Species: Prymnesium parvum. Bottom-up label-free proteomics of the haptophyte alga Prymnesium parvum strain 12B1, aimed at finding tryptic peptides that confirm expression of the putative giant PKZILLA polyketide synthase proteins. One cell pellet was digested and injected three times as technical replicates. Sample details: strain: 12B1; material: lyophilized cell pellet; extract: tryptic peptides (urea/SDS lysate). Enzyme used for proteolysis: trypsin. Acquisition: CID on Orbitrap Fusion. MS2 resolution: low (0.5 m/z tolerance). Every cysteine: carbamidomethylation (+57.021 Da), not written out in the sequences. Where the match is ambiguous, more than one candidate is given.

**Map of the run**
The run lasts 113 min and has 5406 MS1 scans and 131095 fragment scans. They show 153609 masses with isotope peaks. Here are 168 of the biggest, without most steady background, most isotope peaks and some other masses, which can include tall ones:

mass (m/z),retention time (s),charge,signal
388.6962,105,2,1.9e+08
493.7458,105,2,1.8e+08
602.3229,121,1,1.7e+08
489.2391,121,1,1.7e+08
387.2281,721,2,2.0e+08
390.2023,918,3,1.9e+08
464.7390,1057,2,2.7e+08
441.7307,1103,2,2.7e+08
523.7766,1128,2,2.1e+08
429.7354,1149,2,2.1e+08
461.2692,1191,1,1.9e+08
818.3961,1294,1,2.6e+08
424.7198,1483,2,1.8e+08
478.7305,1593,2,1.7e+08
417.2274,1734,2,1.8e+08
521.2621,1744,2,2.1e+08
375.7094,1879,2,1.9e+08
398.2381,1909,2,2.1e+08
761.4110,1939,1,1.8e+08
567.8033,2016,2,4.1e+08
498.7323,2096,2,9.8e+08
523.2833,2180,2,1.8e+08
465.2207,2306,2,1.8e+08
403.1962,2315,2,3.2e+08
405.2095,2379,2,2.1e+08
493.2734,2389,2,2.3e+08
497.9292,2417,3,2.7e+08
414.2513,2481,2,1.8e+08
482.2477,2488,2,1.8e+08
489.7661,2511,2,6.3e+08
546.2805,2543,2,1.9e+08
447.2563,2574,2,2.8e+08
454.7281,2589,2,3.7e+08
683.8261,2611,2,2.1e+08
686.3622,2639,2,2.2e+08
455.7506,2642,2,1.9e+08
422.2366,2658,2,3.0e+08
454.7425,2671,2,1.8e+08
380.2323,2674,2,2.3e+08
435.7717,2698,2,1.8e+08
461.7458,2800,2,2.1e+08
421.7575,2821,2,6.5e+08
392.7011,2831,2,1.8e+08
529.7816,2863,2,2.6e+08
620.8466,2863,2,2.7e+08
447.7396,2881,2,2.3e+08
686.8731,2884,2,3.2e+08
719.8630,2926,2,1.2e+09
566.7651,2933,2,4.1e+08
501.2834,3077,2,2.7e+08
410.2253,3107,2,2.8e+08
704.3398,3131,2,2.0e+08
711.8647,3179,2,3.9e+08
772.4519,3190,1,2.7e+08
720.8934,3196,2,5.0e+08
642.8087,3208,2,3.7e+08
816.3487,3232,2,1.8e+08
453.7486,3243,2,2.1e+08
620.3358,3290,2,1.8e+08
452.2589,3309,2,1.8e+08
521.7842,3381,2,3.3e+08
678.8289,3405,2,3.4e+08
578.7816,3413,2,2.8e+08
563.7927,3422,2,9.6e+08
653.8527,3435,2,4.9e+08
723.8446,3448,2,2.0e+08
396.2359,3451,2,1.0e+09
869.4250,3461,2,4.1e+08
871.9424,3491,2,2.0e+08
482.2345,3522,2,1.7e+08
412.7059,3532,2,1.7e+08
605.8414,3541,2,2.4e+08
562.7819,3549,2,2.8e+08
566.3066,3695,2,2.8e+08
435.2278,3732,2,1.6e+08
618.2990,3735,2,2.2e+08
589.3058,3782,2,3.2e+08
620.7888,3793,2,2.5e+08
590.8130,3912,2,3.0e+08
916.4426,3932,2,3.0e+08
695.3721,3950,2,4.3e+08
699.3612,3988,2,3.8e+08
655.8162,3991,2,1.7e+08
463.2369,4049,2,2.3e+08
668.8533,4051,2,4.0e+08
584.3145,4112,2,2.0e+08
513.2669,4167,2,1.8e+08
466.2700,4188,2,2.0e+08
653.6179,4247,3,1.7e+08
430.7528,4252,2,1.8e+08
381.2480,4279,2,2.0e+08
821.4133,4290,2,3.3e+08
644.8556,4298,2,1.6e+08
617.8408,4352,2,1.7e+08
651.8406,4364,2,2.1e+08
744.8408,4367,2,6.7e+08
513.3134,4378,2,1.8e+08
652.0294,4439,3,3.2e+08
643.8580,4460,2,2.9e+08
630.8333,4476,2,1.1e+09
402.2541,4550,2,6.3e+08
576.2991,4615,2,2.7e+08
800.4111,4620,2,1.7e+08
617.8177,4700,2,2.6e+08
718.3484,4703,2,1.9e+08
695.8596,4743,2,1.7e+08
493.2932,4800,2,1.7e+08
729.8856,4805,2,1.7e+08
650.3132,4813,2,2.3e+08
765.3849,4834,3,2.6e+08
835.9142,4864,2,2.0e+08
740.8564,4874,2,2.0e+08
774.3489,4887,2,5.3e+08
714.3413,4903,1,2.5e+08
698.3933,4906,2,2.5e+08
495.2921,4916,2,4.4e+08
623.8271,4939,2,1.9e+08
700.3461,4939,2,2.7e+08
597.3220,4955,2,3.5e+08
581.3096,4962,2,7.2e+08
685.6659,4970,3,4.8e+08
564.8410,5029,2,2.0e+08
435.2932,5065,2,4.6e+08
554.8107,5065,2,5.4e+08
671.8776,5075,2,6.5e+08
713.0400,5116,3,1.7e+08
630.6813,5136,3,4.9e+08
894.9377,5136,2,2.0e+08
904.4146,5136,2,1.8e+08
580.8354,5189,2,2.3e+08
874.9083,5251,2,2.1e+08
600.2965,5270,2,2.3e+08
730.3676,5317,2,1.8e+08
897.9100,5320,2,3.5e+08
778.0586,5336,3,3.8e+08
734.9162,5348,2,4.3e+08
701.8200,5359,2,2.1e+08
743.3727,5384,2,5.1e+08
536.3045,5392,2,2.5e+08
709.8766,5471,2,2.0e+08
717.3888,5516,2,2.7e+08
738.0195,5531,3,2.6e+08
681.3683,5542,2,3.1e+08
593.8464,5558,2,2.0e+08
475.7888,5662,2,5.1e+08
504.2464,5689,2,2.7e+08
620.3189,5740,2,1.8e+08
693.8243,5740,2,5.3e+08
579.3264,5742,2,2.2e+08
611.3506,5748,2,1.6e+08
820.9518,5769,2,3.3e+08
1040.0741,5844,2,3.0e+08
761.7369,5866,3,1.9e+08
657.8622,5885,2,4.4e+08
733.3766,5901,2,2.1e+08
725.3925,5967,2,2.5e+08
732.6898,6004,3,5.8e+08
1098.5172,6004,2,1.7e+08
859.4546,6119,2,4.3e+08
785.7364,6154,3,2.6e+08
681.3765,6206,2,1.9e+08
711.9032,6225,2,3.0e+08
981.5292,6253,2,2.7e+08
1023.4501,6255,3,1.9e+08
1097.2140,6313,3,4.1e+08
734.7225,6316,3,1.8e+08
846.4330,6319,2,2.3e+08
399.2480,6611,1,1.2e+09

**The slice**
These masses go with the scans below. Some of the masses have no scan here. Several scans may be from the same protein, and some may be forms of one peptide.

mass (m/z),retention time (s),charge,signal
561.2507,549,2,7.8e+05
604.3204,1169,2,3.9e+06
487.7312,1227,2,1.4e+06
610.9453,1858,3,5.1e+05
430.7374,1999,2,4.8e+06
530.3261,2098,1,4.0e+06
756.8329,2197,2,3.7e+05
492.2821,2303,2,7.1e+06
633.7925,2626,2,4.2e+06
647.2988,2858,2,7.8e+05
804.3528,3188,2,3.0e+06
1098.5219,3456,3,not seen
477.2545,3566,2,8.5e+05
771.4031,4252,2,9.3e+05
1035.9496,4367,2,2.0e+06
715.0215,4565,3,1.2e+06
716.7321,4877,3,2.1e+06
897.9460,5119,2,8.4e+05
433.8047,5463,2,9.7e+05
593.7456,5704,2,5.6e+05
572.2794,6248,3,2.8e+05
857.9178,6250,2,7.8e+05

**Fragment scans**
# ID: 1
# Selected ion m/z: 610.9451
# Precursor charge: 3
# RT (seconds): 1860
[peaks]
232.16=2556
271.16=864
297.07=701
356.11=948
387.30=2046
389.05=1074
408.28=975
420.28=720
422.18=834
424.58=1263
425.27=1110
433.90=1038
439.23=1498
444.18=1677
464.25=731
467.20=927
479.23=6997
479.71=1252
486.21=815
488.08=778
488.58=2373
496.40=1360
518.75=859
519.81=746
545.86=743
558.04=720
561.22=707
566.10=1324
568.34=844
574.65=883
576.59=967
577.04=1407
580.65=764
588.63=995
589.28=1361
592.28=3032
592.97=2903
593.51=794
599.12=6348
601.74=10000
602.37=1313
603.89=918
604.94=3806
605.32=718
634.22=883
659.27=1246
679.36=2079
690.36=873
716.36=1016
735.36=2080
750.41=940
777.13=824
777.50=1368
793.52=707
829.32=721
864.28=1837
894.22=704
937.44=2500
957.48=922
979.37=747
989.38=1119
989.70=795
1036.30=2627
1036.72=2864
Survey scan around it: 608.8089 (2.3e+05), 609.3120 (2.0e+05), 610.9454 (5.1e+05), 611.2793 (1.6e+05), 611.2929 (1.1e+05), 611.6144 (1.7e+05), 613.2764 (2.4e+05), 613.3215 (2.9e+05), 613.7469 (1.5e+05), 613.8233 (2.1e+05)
Peak labels:
* 422.18 = y3
* 467.20 = b8-H2O++
* 479.23 = y4
* 488.08 = y13+++
* 518.75 = y10++
* 577.04 = b10++
* 592.28 = y5
* 599.12 = y11++
* 604.94 = precursor-H2O+++
* 679.36 = y6
* 793.52 = y7
* 937.44 = y9
Candidates:
1) QLQQHCVGSNSLGCSR	99%

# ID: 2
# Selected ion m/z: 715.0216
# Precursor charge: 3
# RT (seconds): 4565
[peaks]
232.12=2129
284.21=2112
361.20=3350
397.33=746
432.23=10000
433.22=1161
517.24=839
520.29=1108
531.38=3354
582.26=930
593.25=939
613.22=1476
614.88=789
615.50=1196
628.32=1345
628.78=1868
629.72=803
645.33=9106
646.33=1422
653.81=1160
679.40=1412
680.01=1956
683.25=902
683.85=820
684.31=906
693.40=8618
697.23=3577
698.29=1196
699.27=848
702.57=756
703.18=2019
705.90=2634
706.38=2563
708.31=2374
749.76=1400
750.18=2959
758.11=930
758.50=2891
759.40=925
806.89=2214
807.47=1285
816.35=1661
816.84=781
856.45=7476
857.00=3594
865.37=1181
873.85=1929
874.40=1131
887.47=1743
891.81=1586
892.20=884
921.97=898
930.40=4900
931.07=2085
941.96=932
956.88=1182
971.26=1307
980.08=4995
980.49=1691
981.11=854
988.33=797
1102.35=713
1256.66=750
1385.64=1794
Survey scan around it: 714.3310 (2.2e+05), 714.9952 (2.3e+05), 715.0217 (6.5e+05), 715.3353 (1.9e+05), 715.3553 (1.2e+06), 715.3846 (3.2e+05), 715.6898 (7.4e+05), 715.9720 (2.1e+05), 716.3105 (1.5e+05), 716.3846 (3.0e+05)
Peak labels:
* 232.12 = y2
* 284.21 = b3
* 361.20 = y3
* 397.33 = b4
* 432.23 = y4
* 433.22 = y4 13C
* 531.38 = y5
* 593.25 = b11++
* 615.50 = y11++
* 628.32 = y6-NH3
* 628.78 = b12++
* 645.33 = y6
* 646.33 = y6 13C
* 653.81 = y18+++
* 680.01 = y12++
* 684.31 = b13-H2O++
* 693.40 = b13++
* 708.31 = y13++
* 750.18 = b14++
* 758.50 = y7
* 759.40 = y7 13C
* 806.89 = b15++
* 816.35 = y15++
* 856.45 = b16++
* 873.85 = y16++
* 887.47 = y8
* 892.20 = b17++
* 930.40 = y17++
* 956.88 = b18++
* 980.08 = y18++
* 1256.66 = b12
* 1385.64 = b13
Candidates:
1) ALVLDSEGERDAEINVAEGR	99%

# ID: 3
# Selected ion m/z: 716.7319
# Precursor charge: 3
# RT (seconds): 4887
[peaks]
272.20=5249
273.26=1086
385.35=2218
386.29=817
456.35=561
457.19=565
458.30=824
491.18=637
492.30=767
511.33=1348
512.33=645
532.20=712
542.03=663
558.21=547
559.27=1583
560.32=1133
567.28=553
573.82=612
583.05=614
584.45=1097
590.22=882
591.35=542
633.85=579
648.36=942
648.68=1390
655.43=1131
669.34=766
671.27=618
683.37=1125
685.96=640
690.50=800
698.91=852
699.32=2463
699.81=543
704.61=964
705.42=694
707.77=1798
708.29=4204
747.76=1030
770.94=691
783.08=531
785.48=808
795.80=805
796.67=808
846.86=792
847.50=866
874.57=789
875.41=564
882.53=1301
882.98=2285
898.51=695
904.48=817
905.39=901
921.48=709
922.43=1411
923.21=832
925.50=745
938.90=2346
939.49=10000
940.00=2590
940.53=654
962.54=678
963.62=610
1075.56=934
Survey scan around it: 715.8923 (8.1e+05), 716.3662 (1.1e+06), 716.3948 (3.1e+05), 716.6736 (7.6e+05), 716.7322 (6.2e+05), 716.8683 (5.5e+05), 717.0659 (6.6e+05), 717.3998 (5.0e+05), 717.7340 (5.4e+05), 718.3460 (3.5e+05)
Peak labels:
* 272.20 = y2
* 385.35 = y3
* 386.29 = y3 13C
* 456.35 = y4
* 583.05 = y11++
* 584.45 = y5
* 655.43 = y6
* 683.37 = b14++
* 747.76 = b15++
* 783.08 = b16++
* 882.53 = b18++
* 939.49 = b19++
Candidates:
1) VPVRPSYGGAPAVLEAQALPR	90%

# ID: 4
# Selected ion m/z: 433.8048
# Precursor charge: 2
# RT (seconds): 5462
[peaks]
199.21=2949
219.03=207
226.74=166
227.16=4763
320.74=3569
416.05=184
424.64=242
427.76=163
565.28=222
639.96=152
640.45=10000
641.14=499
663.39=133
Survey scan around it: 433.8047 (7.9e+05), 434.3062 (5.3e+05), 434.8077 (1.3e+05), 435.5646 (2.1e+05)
Peak labels:
* 199.21 = a2
* 227.16 = b2
* 320.74 = y6++
* 424.64 = precursor-H2O++
* 640.45 = y6
* 663.39 = b6
Candidates:
1) LLPILLGK	90%

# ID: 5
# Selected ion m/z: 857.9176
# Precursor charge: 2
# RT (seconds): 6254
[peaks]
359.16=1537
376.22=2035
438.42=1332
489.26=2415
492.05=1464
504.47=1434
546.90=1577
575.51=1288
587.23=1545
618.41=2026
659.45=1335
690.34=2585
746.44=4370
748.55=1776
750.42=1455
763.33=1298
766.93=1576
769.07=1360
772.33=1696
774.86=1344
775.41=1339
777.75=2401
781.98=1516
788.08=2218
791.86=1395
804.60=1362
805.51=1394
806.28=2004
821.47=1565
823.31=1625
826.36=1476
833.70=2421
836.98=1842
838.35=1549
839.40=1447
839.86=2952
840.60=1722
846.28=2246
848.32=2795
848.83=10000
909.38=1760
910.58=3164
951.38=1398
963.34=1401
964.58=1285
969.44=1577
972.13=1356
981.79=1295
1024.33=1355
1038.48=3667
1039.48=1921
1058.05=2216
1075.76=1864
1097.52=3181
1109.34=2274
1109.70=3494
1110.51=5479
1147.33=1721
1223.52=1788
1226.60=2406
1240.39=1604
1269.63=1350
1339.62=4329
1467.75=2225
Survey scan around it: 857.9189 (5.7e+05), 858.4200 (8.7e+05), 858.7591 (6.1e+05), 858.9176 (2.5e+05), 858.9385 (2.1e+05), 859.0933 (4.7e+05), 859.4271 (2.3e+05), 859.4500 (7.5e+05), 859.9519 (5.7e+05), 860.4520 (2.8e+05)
Peak labels:
* 359.16 = y3-NH3
* 376.22 = y3
* 489.26 = y4
* 618.41 = y5
* 659.45 = b6-H2O
* 746.44 = y6
* 806.28 = b7
* 848.83 = precursor-H2O++
* 909.38 = y7
* 951.38 = b8-H2O
* 969.44 = b8
* 1038.48 = y8
* 1039.48 = y8 13C
* 1097.52 = b9
* 1109.70 = y9
* 1226.60 = b10
* 1339.62 = b11
* 1467.75 = b12
Candidates:
1) FVDLMAEYQEIQTK	99%

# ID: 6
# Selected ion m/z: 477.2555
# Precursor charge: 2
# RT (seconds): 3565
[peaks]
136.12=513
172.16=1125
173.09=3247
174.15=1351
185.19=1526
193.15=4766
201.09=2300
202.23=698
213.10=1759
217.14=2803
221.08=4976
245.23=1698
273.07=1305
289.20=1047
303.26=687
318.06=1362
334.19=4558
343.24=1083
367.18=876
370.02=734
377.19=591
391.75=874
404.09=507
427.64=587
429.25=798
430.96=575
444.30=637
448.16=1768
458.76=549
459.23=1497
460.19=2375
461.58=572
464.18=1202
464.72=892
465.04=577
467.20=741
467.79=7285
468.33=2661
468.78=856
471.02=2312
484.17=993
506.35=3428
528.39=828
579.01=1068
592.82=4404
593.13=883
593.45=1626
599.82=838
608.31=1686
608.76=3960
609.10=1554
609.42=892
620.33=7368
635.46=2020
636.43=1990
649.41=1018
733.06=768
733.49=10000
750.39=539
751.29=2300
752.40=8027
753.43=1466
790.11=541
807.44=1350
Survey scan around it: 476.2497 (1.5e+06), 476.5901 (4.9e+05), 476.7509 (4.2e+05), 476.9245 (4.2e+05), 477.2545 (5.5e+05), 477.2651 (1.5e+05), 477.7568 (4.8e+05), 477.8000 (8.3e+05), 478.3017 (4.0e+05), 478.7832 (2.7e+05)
Peak labels:
* 136.12 = imm(Y)
* 193.15 = a2
* 221.08 = b2
* 334.19 = b3
* 367.18 = y6++
* 448.16 = b4
* 467.79 = precursor-H2O++
* 506.35 = y4
* 620.33 = y5
* 733.49 = y6
* 807.44 = b7
Candidates:
1) GYLNPYVK	90%

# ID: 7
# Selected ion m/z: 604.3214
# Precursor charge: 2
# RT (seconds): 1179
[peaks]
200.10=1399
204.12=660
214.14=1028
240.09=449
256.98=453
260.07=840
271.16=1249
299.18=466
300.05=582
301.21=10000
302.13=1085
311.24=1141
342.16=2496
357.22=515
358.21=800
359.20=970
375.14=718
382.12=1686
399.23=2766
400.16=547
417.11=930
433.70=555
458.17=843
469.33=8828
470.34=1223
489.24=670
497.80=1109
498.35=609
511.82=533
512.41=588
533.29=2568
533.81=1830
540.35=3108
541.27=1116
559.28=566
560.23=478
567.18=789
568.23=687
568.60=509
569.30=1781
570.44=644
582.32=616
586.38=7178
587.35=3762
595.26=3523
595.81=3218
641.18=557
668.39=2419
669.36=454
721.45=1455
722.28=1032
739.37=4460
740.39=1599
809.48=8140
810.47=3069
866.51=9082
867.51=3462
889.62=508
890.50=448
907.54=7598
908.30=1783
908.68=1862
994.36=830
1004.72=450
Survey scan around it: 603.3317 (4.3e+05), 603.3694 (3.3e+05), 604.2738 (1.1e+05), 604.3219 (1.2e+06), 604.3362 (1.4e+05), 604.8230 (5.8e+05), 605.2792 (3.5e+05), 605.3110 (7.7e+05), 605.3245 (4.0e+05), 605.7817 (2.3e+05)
Peak labels:
* 204.12 = y2
* 214.14 = b3
* 301.21 = y3
* 342.16 = b4
* 382.12 = b5-NH3
* 399.23 = b5
* 400.16 = b5 13C
* 433.70 = y10++
* 469.33 = y5
* 470.34 = y5 13C
* 497.80 = y11++
* 533.29 = y12++
* 540.35 = y6
* 541.27 = y6 13C
* 567.18 = b7
* 569.30 = y13++
* 595.26 = precursor-H2O++
* 668.39 = b8
* 669.36 = b8 13C
* 721.45 = b9-H2O
* 739.37 = b9
* 740.39 = b9 13C
* 809.48 = y9
* 810.47 = y9 13C
* 866.51 = y10
* 867.51 = y10 13C
* 889.62 = b11-H2O
* 907.54 = b11
Candidates:
1) AAAQGPATAPAPGK	99%

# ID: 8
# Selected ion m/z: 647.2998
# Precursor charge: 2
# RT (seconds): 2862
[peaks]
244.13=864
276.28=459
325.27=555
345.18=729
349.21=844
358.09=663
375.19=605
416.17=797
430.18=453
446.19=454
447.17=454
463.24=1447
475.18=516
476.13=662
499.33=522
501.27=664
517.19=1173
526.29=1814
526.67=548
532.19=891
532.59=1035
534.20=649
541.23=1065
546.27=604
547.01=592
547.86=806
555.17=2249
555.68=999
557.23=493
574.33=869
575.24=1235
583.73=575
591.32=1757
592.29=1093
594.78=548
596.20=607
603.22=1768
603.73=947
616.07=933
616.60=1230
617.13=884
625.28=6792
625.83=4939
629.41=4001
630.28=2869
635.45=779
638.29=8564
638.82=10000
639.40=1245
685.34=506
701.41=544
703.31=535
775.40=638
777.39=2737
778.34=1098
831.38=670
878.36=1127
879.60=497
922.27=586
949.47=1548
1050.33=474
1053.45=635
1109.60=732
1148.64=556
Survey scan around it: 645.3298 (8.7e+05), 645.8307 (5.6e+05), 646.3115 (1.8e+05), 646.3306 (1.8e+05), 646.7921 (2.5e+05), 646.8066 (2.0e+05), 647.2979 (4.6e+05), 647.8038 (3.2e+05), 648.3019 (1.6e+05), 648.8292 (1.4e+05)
Peak labels:
* 244.13 = y2-H2O
* 345.18 = b3
* 349.21 = y3
* 416.17 = b4
* 446.19 = y4-NH3
* 463.24 = y4
* 499.33 = b5-H2O
* 517.19 = b5
* 555.17 = y9++
* 574.33 = y5-NH3
* 591.32 = y5
* 638.29 = precursor-H2O++
* 685.34 = b6-H2O
* 703.31 = b6
* 777.39 = y6
* 778.34 = y6 13C
* 831.38 = b7
* 878.36 = y7
* 949.47 = y8
* 1109.60 = y9
Candidates:
1) ALCATWQNSSR	99%

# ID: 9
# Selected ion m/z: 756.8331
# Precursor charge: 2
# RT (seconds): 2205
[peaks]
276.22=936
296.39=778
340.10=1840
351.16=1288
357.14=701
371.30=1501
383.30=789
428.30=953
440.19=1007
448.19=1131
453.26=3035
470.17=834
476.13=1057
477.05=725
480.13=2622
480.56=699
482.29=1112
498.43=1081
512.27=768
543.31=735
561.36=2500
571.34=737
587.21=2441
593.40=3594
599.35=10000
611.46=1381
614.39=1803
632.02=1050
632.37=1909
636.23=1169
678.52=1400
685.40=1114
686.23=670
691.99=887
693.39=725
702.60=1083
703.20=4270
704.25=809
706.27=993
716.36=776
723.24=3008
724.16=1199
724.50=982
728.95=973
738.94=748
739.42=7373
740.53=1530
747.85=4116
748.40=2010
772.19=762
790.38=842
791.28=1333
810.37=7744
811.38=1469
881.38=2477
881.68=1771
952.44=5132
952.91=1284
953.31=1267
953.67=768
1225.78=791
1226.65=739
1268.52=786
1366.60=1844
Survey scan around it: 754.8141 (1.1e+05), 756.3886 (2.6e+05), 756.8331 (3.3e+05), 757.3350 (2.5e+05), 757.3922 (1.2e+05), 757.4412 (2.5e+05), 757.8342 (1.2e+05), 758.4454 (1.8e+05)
Peak labels:
* 357.14 = y3-H2O
* 448.19 = b4
* 476.13 = y4
* 543.31 = b5-H2O
* 561.36 = b5
* 614.39 = b6-H2O
* 632.37 = b6
* 636.23 = y5
* 685.40 = b7-H2O
* 703.20 = b7
* 704.25 = b7 13C
* 706.27 = y6-NH3
* 723.24 = y6
* 724.16 = y6 13C
* 747.85 = precursor-H2O++
* 772.19 = b8-H2O
* 790.38 = b8
* 810.37 = y7
* 811.38 = y7 13C
* 881.38 = y8
* 952.44 = y9
* 1225.78 = y11
* 1226.65 = y11 13C
* 1366.60 = b13
Candidates:
1) ASECIAASSCTEVK	99%

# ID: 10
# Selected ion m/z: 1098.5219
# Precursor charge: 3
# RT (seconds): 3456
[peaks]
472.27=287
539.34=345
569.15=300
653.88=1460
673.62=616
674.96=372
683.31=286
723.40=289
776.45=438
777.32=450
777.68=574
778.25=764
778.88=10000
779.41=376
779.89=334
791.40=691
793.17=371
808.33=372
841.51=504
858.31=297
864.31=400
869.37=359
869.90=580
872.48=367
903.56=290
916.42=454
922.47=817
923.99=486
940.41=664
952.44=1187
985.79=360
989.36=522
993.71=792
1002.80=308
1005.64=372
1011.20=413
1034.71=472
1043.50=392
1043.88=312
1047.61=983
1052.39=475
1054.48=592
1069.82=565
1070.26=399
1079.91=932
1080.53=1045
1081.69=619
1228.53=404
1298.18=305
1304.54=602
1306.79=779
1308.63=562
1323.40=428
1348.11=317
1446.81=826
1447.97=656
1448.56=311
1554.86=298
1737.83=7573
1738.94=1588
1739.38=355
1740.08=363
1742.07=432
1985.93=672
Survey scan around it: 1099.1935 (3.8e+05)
Peak labels: no assignments
Candidates: unidentified

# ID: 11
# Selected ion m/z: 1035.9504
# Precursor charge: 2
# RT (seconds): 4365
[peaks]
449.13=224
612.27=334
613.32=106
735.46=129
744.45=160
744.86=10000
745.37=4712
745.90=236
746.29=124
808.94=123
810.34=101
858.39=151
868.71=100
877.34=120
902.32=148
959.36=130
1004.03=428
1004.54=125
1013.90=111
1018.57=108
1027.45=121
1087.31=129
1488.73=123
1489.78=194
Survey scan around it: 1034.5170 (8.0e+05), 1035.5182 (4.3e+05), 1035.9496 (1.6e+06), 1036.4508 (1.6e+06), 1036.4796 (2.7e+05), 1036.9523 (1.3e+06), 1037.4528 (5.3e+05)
Peak labels: no assignments
Candidates: no confident match

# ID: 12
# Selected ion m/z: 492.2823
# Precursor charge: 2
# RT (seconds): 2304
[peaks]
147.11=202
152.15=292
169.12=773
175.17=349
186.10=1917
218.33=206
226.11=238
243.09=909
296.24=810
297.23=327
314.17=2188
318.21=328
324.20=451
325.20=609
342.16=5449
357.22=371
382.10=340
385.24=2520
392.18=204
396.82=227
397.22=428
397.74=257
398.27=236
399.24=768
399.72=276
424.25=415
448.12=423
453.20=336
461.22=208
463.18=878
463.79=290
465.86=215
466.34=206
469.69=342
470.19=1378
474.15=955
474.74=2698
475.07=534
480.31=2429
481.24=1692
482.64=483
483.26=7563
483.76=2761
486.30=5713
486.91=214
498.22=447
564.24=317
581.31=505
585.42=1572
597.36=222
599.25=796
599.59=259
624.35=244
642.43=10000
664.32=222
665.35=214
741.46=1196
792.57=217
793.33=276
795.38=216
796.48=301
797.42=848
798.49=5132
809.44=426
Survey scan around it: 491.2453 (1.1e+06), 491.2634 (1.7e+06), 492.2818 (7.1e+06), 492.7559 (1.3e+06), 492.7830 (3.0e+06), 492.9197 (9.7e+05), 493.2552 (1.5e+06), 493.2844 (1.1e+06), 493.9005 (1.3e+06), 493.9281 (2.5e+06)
Peak labels:
* 169.12 = b2-NH3
* 175.17 = y1
* 186.10 = b2
* 226.11 = b3-NH3
* 243.09 = b3
* 314.17 = a4
* 324.20 = b4-H2O
* 325.20 = b4-NH3
* 342.16 = b4
* 382.10 = b5-NH3
* 385.24 = y3
* 399.24 = b5
* 480.31 = b6-H2O
* 483.26 = precursor-H2O++
* 486.30 = y4
* 498.22 = b6
* 581.31 = b7-H2O
* 585.42 = y5
* 599.25 = b7
* 624.35 = y6-H2O
* 642.43 = y6
* 741.46 = y7
* 798.49 = y8
* 809.44 = b9
Candidates:
1) GQGVGVTPIR	99%

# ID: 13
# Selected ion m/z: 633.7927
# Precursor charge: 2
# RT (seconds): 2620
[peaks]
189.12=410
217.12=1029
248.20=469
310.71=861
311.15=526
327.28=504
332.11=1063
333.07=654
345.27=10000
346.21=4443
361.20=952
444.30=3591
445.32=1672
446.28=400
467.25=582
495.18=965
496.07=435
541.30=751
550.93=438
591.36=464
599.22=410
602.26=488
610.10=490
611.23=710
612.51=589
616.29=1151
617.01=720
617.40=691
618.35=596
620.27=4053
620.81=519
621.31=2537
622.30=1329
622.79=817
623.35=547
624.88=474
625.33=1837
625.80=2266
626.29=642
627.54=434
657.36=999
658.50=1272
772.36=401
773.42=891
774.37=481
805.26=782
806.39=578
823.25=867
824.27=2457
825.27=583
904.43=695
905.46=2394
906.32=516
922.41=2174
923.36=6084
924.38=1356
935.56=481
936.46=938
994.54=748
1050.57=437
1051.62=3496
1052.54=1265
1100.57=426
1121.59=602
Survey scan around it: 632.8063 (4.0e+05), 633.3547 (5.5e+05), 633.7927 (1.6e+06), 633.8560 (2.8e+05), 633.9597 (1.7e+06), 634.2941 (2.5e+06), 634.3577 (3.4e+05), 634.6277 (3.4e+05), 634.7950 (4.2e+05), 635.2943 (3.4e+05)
Peak labels:
* 189.12 = a2
* 217.12 = b2
* 248.20 = y2
* 327.28 = y3-H2O
* 332.11 = b3
* 345.27 = y3
* 444.30 = y4
* 467.25 = a4
* 495.18 = b4
* 496.07 = b4 13C
* 610.10 = b5
* 624.88 = precursor-H2O++
* 657.36 = y7
* 772.36 = y8
* 805.26 = b8-H2O
* 823.25 = b8
* 904.43 = b9-H2O
* 922.41 = b9
* 935.56 = y9
* 1050.57 = y10
Candidates:
1) SEDYDGGVVPTK	99%

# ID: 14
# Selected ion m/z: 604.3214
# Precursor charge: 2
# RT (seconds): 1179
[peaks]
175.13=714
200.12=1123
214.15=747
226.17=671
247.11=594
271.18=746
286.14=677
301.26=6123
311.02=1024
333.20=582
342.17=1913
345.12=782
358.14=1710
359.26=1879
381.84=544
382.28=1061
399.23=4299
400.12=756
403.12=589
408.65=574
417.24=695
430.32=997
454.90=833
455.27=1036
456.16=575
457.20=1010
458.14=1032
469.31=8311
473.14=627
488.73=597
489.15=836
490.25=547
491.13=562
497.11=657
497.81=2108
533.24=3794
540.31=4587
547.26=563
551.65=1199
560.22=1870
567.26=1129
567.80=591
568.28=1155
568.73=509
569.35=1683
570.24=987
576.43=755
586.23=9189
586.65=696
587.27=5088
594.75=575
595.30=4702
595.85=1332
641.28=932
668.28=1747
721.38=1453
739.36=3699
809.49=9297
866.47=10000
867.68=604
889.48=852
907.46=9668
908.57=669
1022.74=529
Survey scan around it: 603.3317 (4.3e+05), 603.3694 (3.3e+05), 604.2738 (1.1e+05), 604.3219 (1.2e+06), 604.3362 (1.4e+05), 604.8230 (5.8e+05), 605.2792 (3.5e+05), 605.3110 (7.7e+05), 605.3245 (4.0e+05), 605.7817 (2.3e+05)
Same precursor as scan 7 and at about the same time. Recurring here: scan 7's b11, y3, y5, y6, y9, y10, y11++ and y12++.
Peak labels:
* 214.15 = b3
* 301.26 = y3
* 342.17 = b4
* 382.28 = b5-NH3
* 399.23 = b5
* 400.12 = b5 13C
* 469.31 = y5
* 497.81 = y11++
* 533.24 = y12++
* 540.31 = y6
* 567.26 = b7
* 595.30 = precursor-H2O++
* 641.28 = y7
* 668.28 = b8
* 721.38 = b9-H2O
* 739.36 = b9
* 809.49 = y9
* 866.47 = y10
* 889.48 = b11-H2O
* 907.46 = b11
* 908.57 = b11 13C
Candidates:
1) AAAQGPATAPAPGK	99%

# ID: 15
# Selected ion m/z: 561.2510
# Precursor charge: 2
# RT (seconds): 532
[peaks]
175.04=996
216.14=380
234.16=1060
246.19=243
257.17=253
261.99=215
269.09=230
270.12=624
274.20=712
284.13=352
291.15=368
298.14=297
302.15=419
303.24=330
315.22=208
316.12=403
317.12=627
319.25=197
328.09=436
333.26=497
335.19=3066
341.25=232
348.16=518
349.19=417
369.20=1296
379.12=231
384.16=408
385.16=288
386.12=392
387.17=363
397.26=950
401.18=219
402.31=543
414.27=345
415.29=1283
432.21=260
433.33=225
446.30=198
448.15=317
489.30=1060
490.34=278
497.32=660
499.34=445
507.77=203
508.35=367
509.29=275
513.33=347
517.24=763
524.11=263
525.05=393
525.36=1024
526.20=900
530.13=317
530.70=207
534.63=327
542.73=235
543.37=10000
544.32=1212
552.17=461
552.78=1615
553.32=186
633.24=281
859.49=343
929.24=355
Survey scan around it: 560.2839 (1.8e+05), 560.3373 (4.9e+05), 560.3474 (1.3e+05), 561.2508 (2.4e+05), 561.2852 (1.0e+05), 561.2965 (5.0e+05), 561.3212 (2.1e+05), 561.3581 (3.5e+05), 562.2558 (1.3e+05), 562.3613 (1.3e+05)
Peak labels:
* 175.04 = y1
* 257.17 = y2-NH3
* 274.20 = y2
* 317.12 = a3
* 328.09 = b3-NH3
* 402.31 = y3
* 489.30 = y4
* 490.34 = y4 13C
* 543.37 = y5-NH3
* 544.32 = y5-NH3 13C
* 633.24 = b6
Candidates:
1) ETNGCASQVR	98%

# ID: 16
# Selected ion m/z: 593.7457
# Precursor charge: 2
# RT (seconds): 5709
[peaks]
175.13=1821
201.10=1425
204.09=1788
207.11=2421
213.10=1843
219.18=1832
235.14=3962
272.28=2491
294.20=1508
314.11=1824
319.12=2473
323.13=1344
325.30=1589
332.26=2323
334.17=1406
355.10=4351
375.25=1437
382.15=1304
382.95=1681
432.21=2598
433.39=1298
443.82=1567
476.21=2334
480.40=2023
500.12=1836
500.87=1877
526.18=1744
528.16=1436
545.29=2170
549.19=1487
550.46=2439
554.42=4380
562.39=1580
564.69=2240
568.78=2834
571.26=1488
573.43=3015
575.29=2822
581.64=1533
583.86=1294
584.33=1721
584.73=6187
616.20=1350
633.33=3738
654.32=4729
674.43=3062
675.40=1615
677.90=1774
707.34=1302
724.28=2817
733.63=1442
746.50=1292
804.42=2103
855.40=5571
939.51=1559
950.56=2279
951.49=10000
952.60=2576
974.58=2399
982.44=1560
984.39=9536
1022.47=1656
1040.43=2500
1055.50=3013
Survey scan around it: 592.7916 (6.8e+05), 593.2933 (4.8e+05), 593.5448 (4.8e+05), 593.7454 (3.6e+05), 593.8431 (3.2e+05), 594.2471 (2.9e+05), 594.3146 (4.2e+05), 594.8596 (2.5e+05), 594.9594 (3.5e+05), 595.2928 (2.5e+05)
Peak labels:
* 175.13 = a2
* 294.20 = y2
* 314.11 = b3-H2O
* 332.26 = b3
* 480.40 = y3
* 584.73 = precursor-H2O++
* 707.34 = b6 or y5-NH3
* 724.28 = y5
* 855.40 = y6
* 984.39 = y7
* 1022.47 = b8-H2O
* 1040.43 = b8
* 1055.50 = y8
Candidates:
1) MAEMEDWFK	99%

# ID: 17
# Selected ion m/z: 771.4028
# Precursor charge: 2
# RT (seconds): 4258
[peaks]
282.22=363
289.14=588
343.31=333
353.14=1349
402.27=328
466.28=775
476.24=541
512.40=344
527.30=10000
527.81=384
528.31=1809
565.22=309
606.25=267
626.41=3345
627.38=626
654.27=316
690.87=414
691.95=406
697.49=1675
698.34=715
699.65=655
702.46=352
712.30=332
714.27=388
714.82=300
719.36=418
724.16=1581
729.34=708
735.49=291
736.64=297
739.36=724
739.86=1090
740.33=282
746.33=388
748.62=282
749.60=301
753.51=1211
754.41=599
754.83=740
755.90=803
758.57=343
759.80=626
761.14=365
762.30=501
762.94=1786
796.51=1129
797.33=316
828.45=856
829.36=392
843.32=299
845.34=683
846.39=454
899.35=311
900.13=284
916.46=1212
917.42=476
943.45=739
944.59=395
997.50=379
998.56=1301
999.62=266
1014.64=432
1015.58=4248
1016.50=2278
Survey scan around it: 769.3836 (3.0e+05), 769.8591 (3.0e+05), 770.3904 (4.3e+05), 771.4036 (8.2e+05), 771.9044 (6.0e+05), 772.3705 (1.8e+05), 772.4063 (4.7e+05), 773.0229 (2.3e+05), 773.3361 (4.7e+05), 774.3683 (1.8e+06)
Peak labels:
* 343.31 = y3
* 527.30 = y5
* 528.31 = b5
* 626.41 = y6
* 627.38 = y6 13C
* 697.49 = y7
* 698.34 = y7 13C
* 729.34 = b7-NH3
* 746.33 = b7
* 796.51 = y8
* 797.33 = y8 13C
* 828.45 = b8-NH3
* 829.36 = b8-NH3 13C
* 916.46 = b9
* 917.42 = b9 13C
* 998.56 = b10-NH3
* 999.62 = b10-NH3 13C
* 1014.64 = y10
* 1015.58 = b10
* 1016.50 = b10 13C
Candidates:
1) AVDNQAFVAVPSPAR	99%

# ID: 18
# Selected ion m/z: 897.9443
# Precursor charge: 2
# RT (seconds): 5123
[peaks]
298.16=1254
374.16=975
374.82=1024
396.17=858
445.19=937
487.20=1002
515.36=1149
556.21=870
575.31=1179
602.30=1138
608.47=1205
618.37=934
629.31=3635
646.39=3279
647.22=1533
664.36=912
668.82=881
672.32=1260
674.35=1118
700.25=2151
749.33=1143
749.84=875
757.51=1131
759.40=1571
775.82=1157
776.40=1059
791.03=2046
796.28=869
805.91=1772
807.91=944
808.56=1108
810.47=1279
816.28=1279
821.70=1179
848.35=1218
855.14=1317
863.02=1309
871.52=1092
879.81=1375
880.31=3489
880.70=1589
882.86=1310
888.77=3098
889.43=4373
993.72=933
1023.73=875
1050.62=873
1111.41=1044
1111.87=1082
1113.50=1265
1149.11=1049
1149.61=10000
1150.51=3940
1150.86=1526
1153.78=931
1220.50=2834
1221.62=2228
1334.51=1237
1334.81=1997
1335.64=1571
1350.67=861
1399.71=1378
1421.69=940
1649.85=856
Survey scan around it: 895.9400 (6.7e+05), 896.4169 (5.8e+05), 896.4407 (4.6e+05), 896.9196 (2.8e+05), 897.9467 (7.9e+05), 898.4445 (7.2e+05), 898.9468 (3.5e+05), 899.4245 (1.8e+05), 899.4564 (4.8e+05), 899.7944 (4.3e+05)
Peak labels:
* 298.16 = b3
* 374.16 = y3
* 445.19 = y4
* 575.31 = b5
* 608.47 = y5
* 618.37 = a6
* 629.31 = b6-NH3
* 646.39 = b6
* 647.22 = b6 13C
* 749.33 = y13++
* 805.91 = y14++
* 808.56 = y7
* 888.77 = precursor-H2O++
* 1149.61 = y10
* 1150.51 = y10 13C
* 1220.50 = y11
* 1221.62 = y11 13C
* 1334.81 = y12
* 1335.64 = y12 13C
* 1350.67 = b12
* 1421.69 = b13
Candidates:
1) AILYNAPDEAEYALNK	99%

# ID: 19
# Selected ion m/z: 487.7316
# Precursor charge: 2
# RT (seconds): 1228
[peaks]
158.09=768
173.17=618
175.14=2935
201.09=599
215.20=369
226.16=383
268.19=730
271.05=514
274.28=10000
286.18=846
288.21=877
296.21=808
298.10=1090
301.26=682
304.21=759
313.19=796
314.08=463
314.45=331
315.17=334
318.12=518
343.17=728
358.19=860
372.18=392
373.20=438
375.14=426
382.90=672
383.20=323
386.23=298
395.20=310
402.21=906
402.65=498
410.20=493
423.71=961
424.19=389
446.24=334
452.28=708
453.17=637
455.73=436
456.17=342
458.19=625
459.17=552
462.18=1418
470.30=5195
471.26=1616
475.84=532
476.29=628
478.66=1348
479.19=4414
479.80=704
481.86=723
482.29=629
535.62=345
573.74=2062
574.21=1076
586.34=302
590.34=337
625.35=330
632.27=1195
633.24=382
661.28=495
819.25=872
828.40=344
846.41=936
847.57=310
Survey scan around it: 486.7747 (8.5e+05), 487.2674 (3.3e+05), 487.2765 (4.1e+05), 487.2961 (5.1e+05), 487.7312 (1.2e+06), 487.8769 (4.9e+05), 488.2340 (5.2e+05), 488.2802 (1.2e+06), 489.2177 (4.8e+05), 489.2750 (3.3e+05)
Peak labels: no assignments
Candidates: unassigned

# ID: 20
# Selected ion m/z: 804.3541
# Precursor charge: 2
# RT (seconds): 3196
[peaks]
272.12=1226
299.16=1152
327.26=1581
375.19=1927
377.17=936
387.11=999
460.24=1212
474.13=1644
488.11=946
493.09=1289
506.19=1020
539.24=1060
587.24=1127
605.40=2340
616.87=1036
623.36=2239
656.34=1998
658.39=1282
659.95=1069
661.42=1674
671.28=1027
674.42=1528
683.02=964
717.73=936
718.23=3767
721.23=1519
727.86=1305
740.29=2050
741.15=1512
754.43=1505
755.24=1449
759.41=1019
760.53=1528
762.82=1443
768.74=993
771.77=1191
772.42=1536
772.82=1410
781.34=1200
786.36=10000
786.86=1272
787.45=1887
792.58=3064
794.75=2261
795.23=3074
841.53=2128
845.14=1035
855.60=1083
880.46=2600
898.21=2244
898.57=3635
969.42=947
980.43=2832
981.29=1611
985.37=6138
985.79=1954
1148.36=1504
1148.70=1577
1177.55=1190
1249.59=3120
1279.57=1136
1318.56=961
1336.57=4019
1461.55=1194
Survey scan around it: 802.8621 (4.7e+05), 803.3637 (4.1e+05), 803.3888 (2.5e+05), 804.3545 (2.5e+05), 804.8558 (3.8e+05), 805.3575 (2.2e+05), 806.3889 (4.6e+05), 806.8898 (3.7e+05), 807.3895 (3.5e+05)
Peak labels:
* 272.12 = b3
* 460.24 = b5
* 605.40 = b6-H2O
* 623.36 = b6
* 718.23 = y13++
* 754.43 = y6
* 795.23 = precursor-H2O++
* 841.53 = y7
* 880.46 = y8-H2O
* 898.57 = y8
* 969.42 = b10
* 985.37 = y9
* 1148.70 = y10
* 1249.59 = y11
* 1318.56 = y12-H2O
* 1336.57 = y12
* 1461.55 = b14
Candidates:
1) TAVSTYSGSDFSEEK	99%

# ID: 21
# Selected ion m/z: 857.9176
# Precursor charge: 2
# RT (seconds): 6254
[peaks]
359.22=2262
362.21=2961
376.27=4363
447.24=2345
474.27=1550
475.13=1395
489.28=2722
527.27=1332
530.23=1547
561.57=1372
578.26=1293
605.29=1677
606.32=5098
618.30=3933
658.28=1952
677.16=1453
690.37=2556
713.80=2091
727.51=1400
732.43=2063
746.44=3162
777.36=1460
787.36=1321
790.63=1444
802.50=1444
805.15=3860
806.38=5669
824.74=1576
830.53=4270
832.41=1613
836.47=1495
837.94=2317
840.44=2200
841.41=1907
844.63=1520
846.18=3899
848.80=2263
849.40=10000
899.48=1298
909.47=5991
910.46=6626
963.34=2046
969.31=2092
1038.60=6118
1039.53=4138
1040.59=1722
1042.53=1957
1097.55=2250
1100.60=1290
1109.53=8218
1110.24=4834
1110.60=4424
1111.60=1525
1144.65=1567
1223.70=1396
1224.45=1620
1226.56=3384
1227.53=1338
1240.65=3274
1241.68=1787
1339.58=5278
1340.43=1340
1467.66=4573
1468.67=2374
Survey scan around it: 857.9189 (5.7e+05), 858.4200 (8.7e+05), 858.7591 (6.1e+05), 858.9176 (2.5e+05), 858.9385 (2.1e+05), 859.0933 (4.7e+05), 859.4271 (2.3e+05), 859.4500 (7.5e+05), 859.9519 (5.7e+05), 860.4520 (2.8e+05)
The same precursor as scan 5 and at about the same time. The peaks in common include scan 5's b12, y3, y4, y5, y6, y7, y8 and y9.
Peak labels:
* 359.22 = y3-NH3
* 362.21 = b3
* 376.27 = y3
* 447.24 = a4
* 489.28 = y4
* 578.26 = a5
* 606.32 = b5
* 618.30 = y5
* 746.44 = y6
* 806.38 = b7
* 849.40 = precursor-H2O++
* 909.47 = y7
* 969.31 = b8
* 1038.60 = y8
* 1039.53 = y8 13C
* 1097.55 = b9
* 1109.53 = y9
* 1226.56 = b10
* 1227.53 = b10 13C
* 1240.65 = y10
* 1241.68 = y10 13C
* 1339.58 = b11
* 1340.43 = b11 13C
* 1467.66 = b12
* 1468.67 = y12
Candidates:
1) FVDLMAEYQEIQTK	99%

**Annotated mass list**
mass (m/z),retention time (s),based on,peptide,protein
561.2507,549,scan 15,ETNGCASQVR,t-SNARE coiled-coil homology domain-containing protein (A0AB34IDR0)
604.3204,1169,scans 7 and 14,AAAQGPATAPAPGK,CN hydrolase domain-containing protein (A0AB34JH90)
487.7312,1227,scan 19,unknown,-
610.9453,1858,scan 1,QLQQHCVGSNSLGCSR,TIL domain-containing protein (A0AB34ID15)
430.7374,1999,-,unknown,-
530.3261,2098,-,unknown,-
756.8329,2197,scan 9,ASECIAASSCTEVK,TIL domain-containing protein (A0AB34ID15)
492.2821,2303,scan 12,GQGVGVTPIR,Beta-mannosidase (A0AB34J5U7)
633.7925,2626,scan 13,SEDYDGGVVPTK,Beta-mannosidase (A0AB34J5U7)
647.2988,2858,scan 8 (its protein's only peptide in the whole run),ALCATWQNSSR,Ribosome biogenesis protein WDR12 homolog (A0AB34K0V2) (rests on one peptide)
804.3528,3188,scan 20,TAVSTYSGSDFSEEK,Band 7 domain-containing protein (A0AB34K7G4)
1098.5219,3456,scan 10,unknown,-
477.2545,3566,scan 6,GYLNPYVK,Protein transport protein SEC24 (A0AB34K270)
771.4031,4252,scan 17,AVDNQAFVAVPSPAR,CN hydrolase domain-containing protein (A0AB34JH90)
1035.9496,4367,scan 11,unknown,-
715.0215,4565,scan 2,ALVLDSEGERDAEINVAEGR,Band 7 domain-containing protein (A0AB34K7G4)
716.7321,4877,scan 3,VPVRPSYGGAPAVLEAQALPR,Protein transport protein SEC24 (A0AB34K270)
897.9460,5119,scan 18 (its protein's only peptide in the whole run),AILYNAPDEAEYALNK,DUS-like FMN-binding domain-containing protein (A0AB34J3L9) (rests on one peptide)
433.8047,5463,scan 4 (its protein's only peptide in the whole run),LLPILLGK,Uncharacterized protein (A0AB34K2M4) (rests on one peptide)
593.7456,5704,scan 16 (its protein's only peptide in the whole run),MAEMEDWFK,Uncharacterized protein (A0AB34KA33) (rests on one peptide)
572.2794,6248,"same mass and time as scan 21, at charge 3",FVDLMAEYQEIQTK,t-SNARE coiled-coil homology domain-containing protein (A0AB34IDR0)
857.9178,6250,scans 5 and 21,FVDLMAEYQEIQTK,t-SNARE coiled-coil homology domain-containing protein (A0AB34IDR0)

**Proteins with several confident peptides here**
- Scans 1 and 9: 2 peptides of TIL domain-containing protein (AB1Y20_016342, A0AB34ID15). These scans cover residues 41-56 and 186-199 of its 422 residues.
- Scans 2 and 20: 2 peptides of Band 7 domain-containing protein (AB1Y20_000736, A0AB34K7G4). These scans cover residues 213-232 and 340-354 of its 395 residues.
- Scans 3 and 6: 2 peptides of Protein transport protein SEC24 (AB1Y20_009901, A0AB34K270). These scans cover residues 124-144 and 219-226 of its 926 residues.
- Scans 5, 15 and 21: 2 peptides of t-SNARE coiled-coil homology domain-containing protein (AB1Y20_016694, A0AB34IDR0). These scans cover residues 138-147 and 184-197 of its 386 residues.
- Scans 7, 14 and 17: 2 peptides of CN hydrolase domain-containing protein (AB1Y20_022345, A0AB34JH90). These scans cover residues 32-45 and 250-264 of its 334 residues.
- Scans 12 and 13: 2 peptides of Beta-mannosidase (AB1Y20_003831, A0AB34J5U7). These scans cover residues 50-71 of its 308 residues.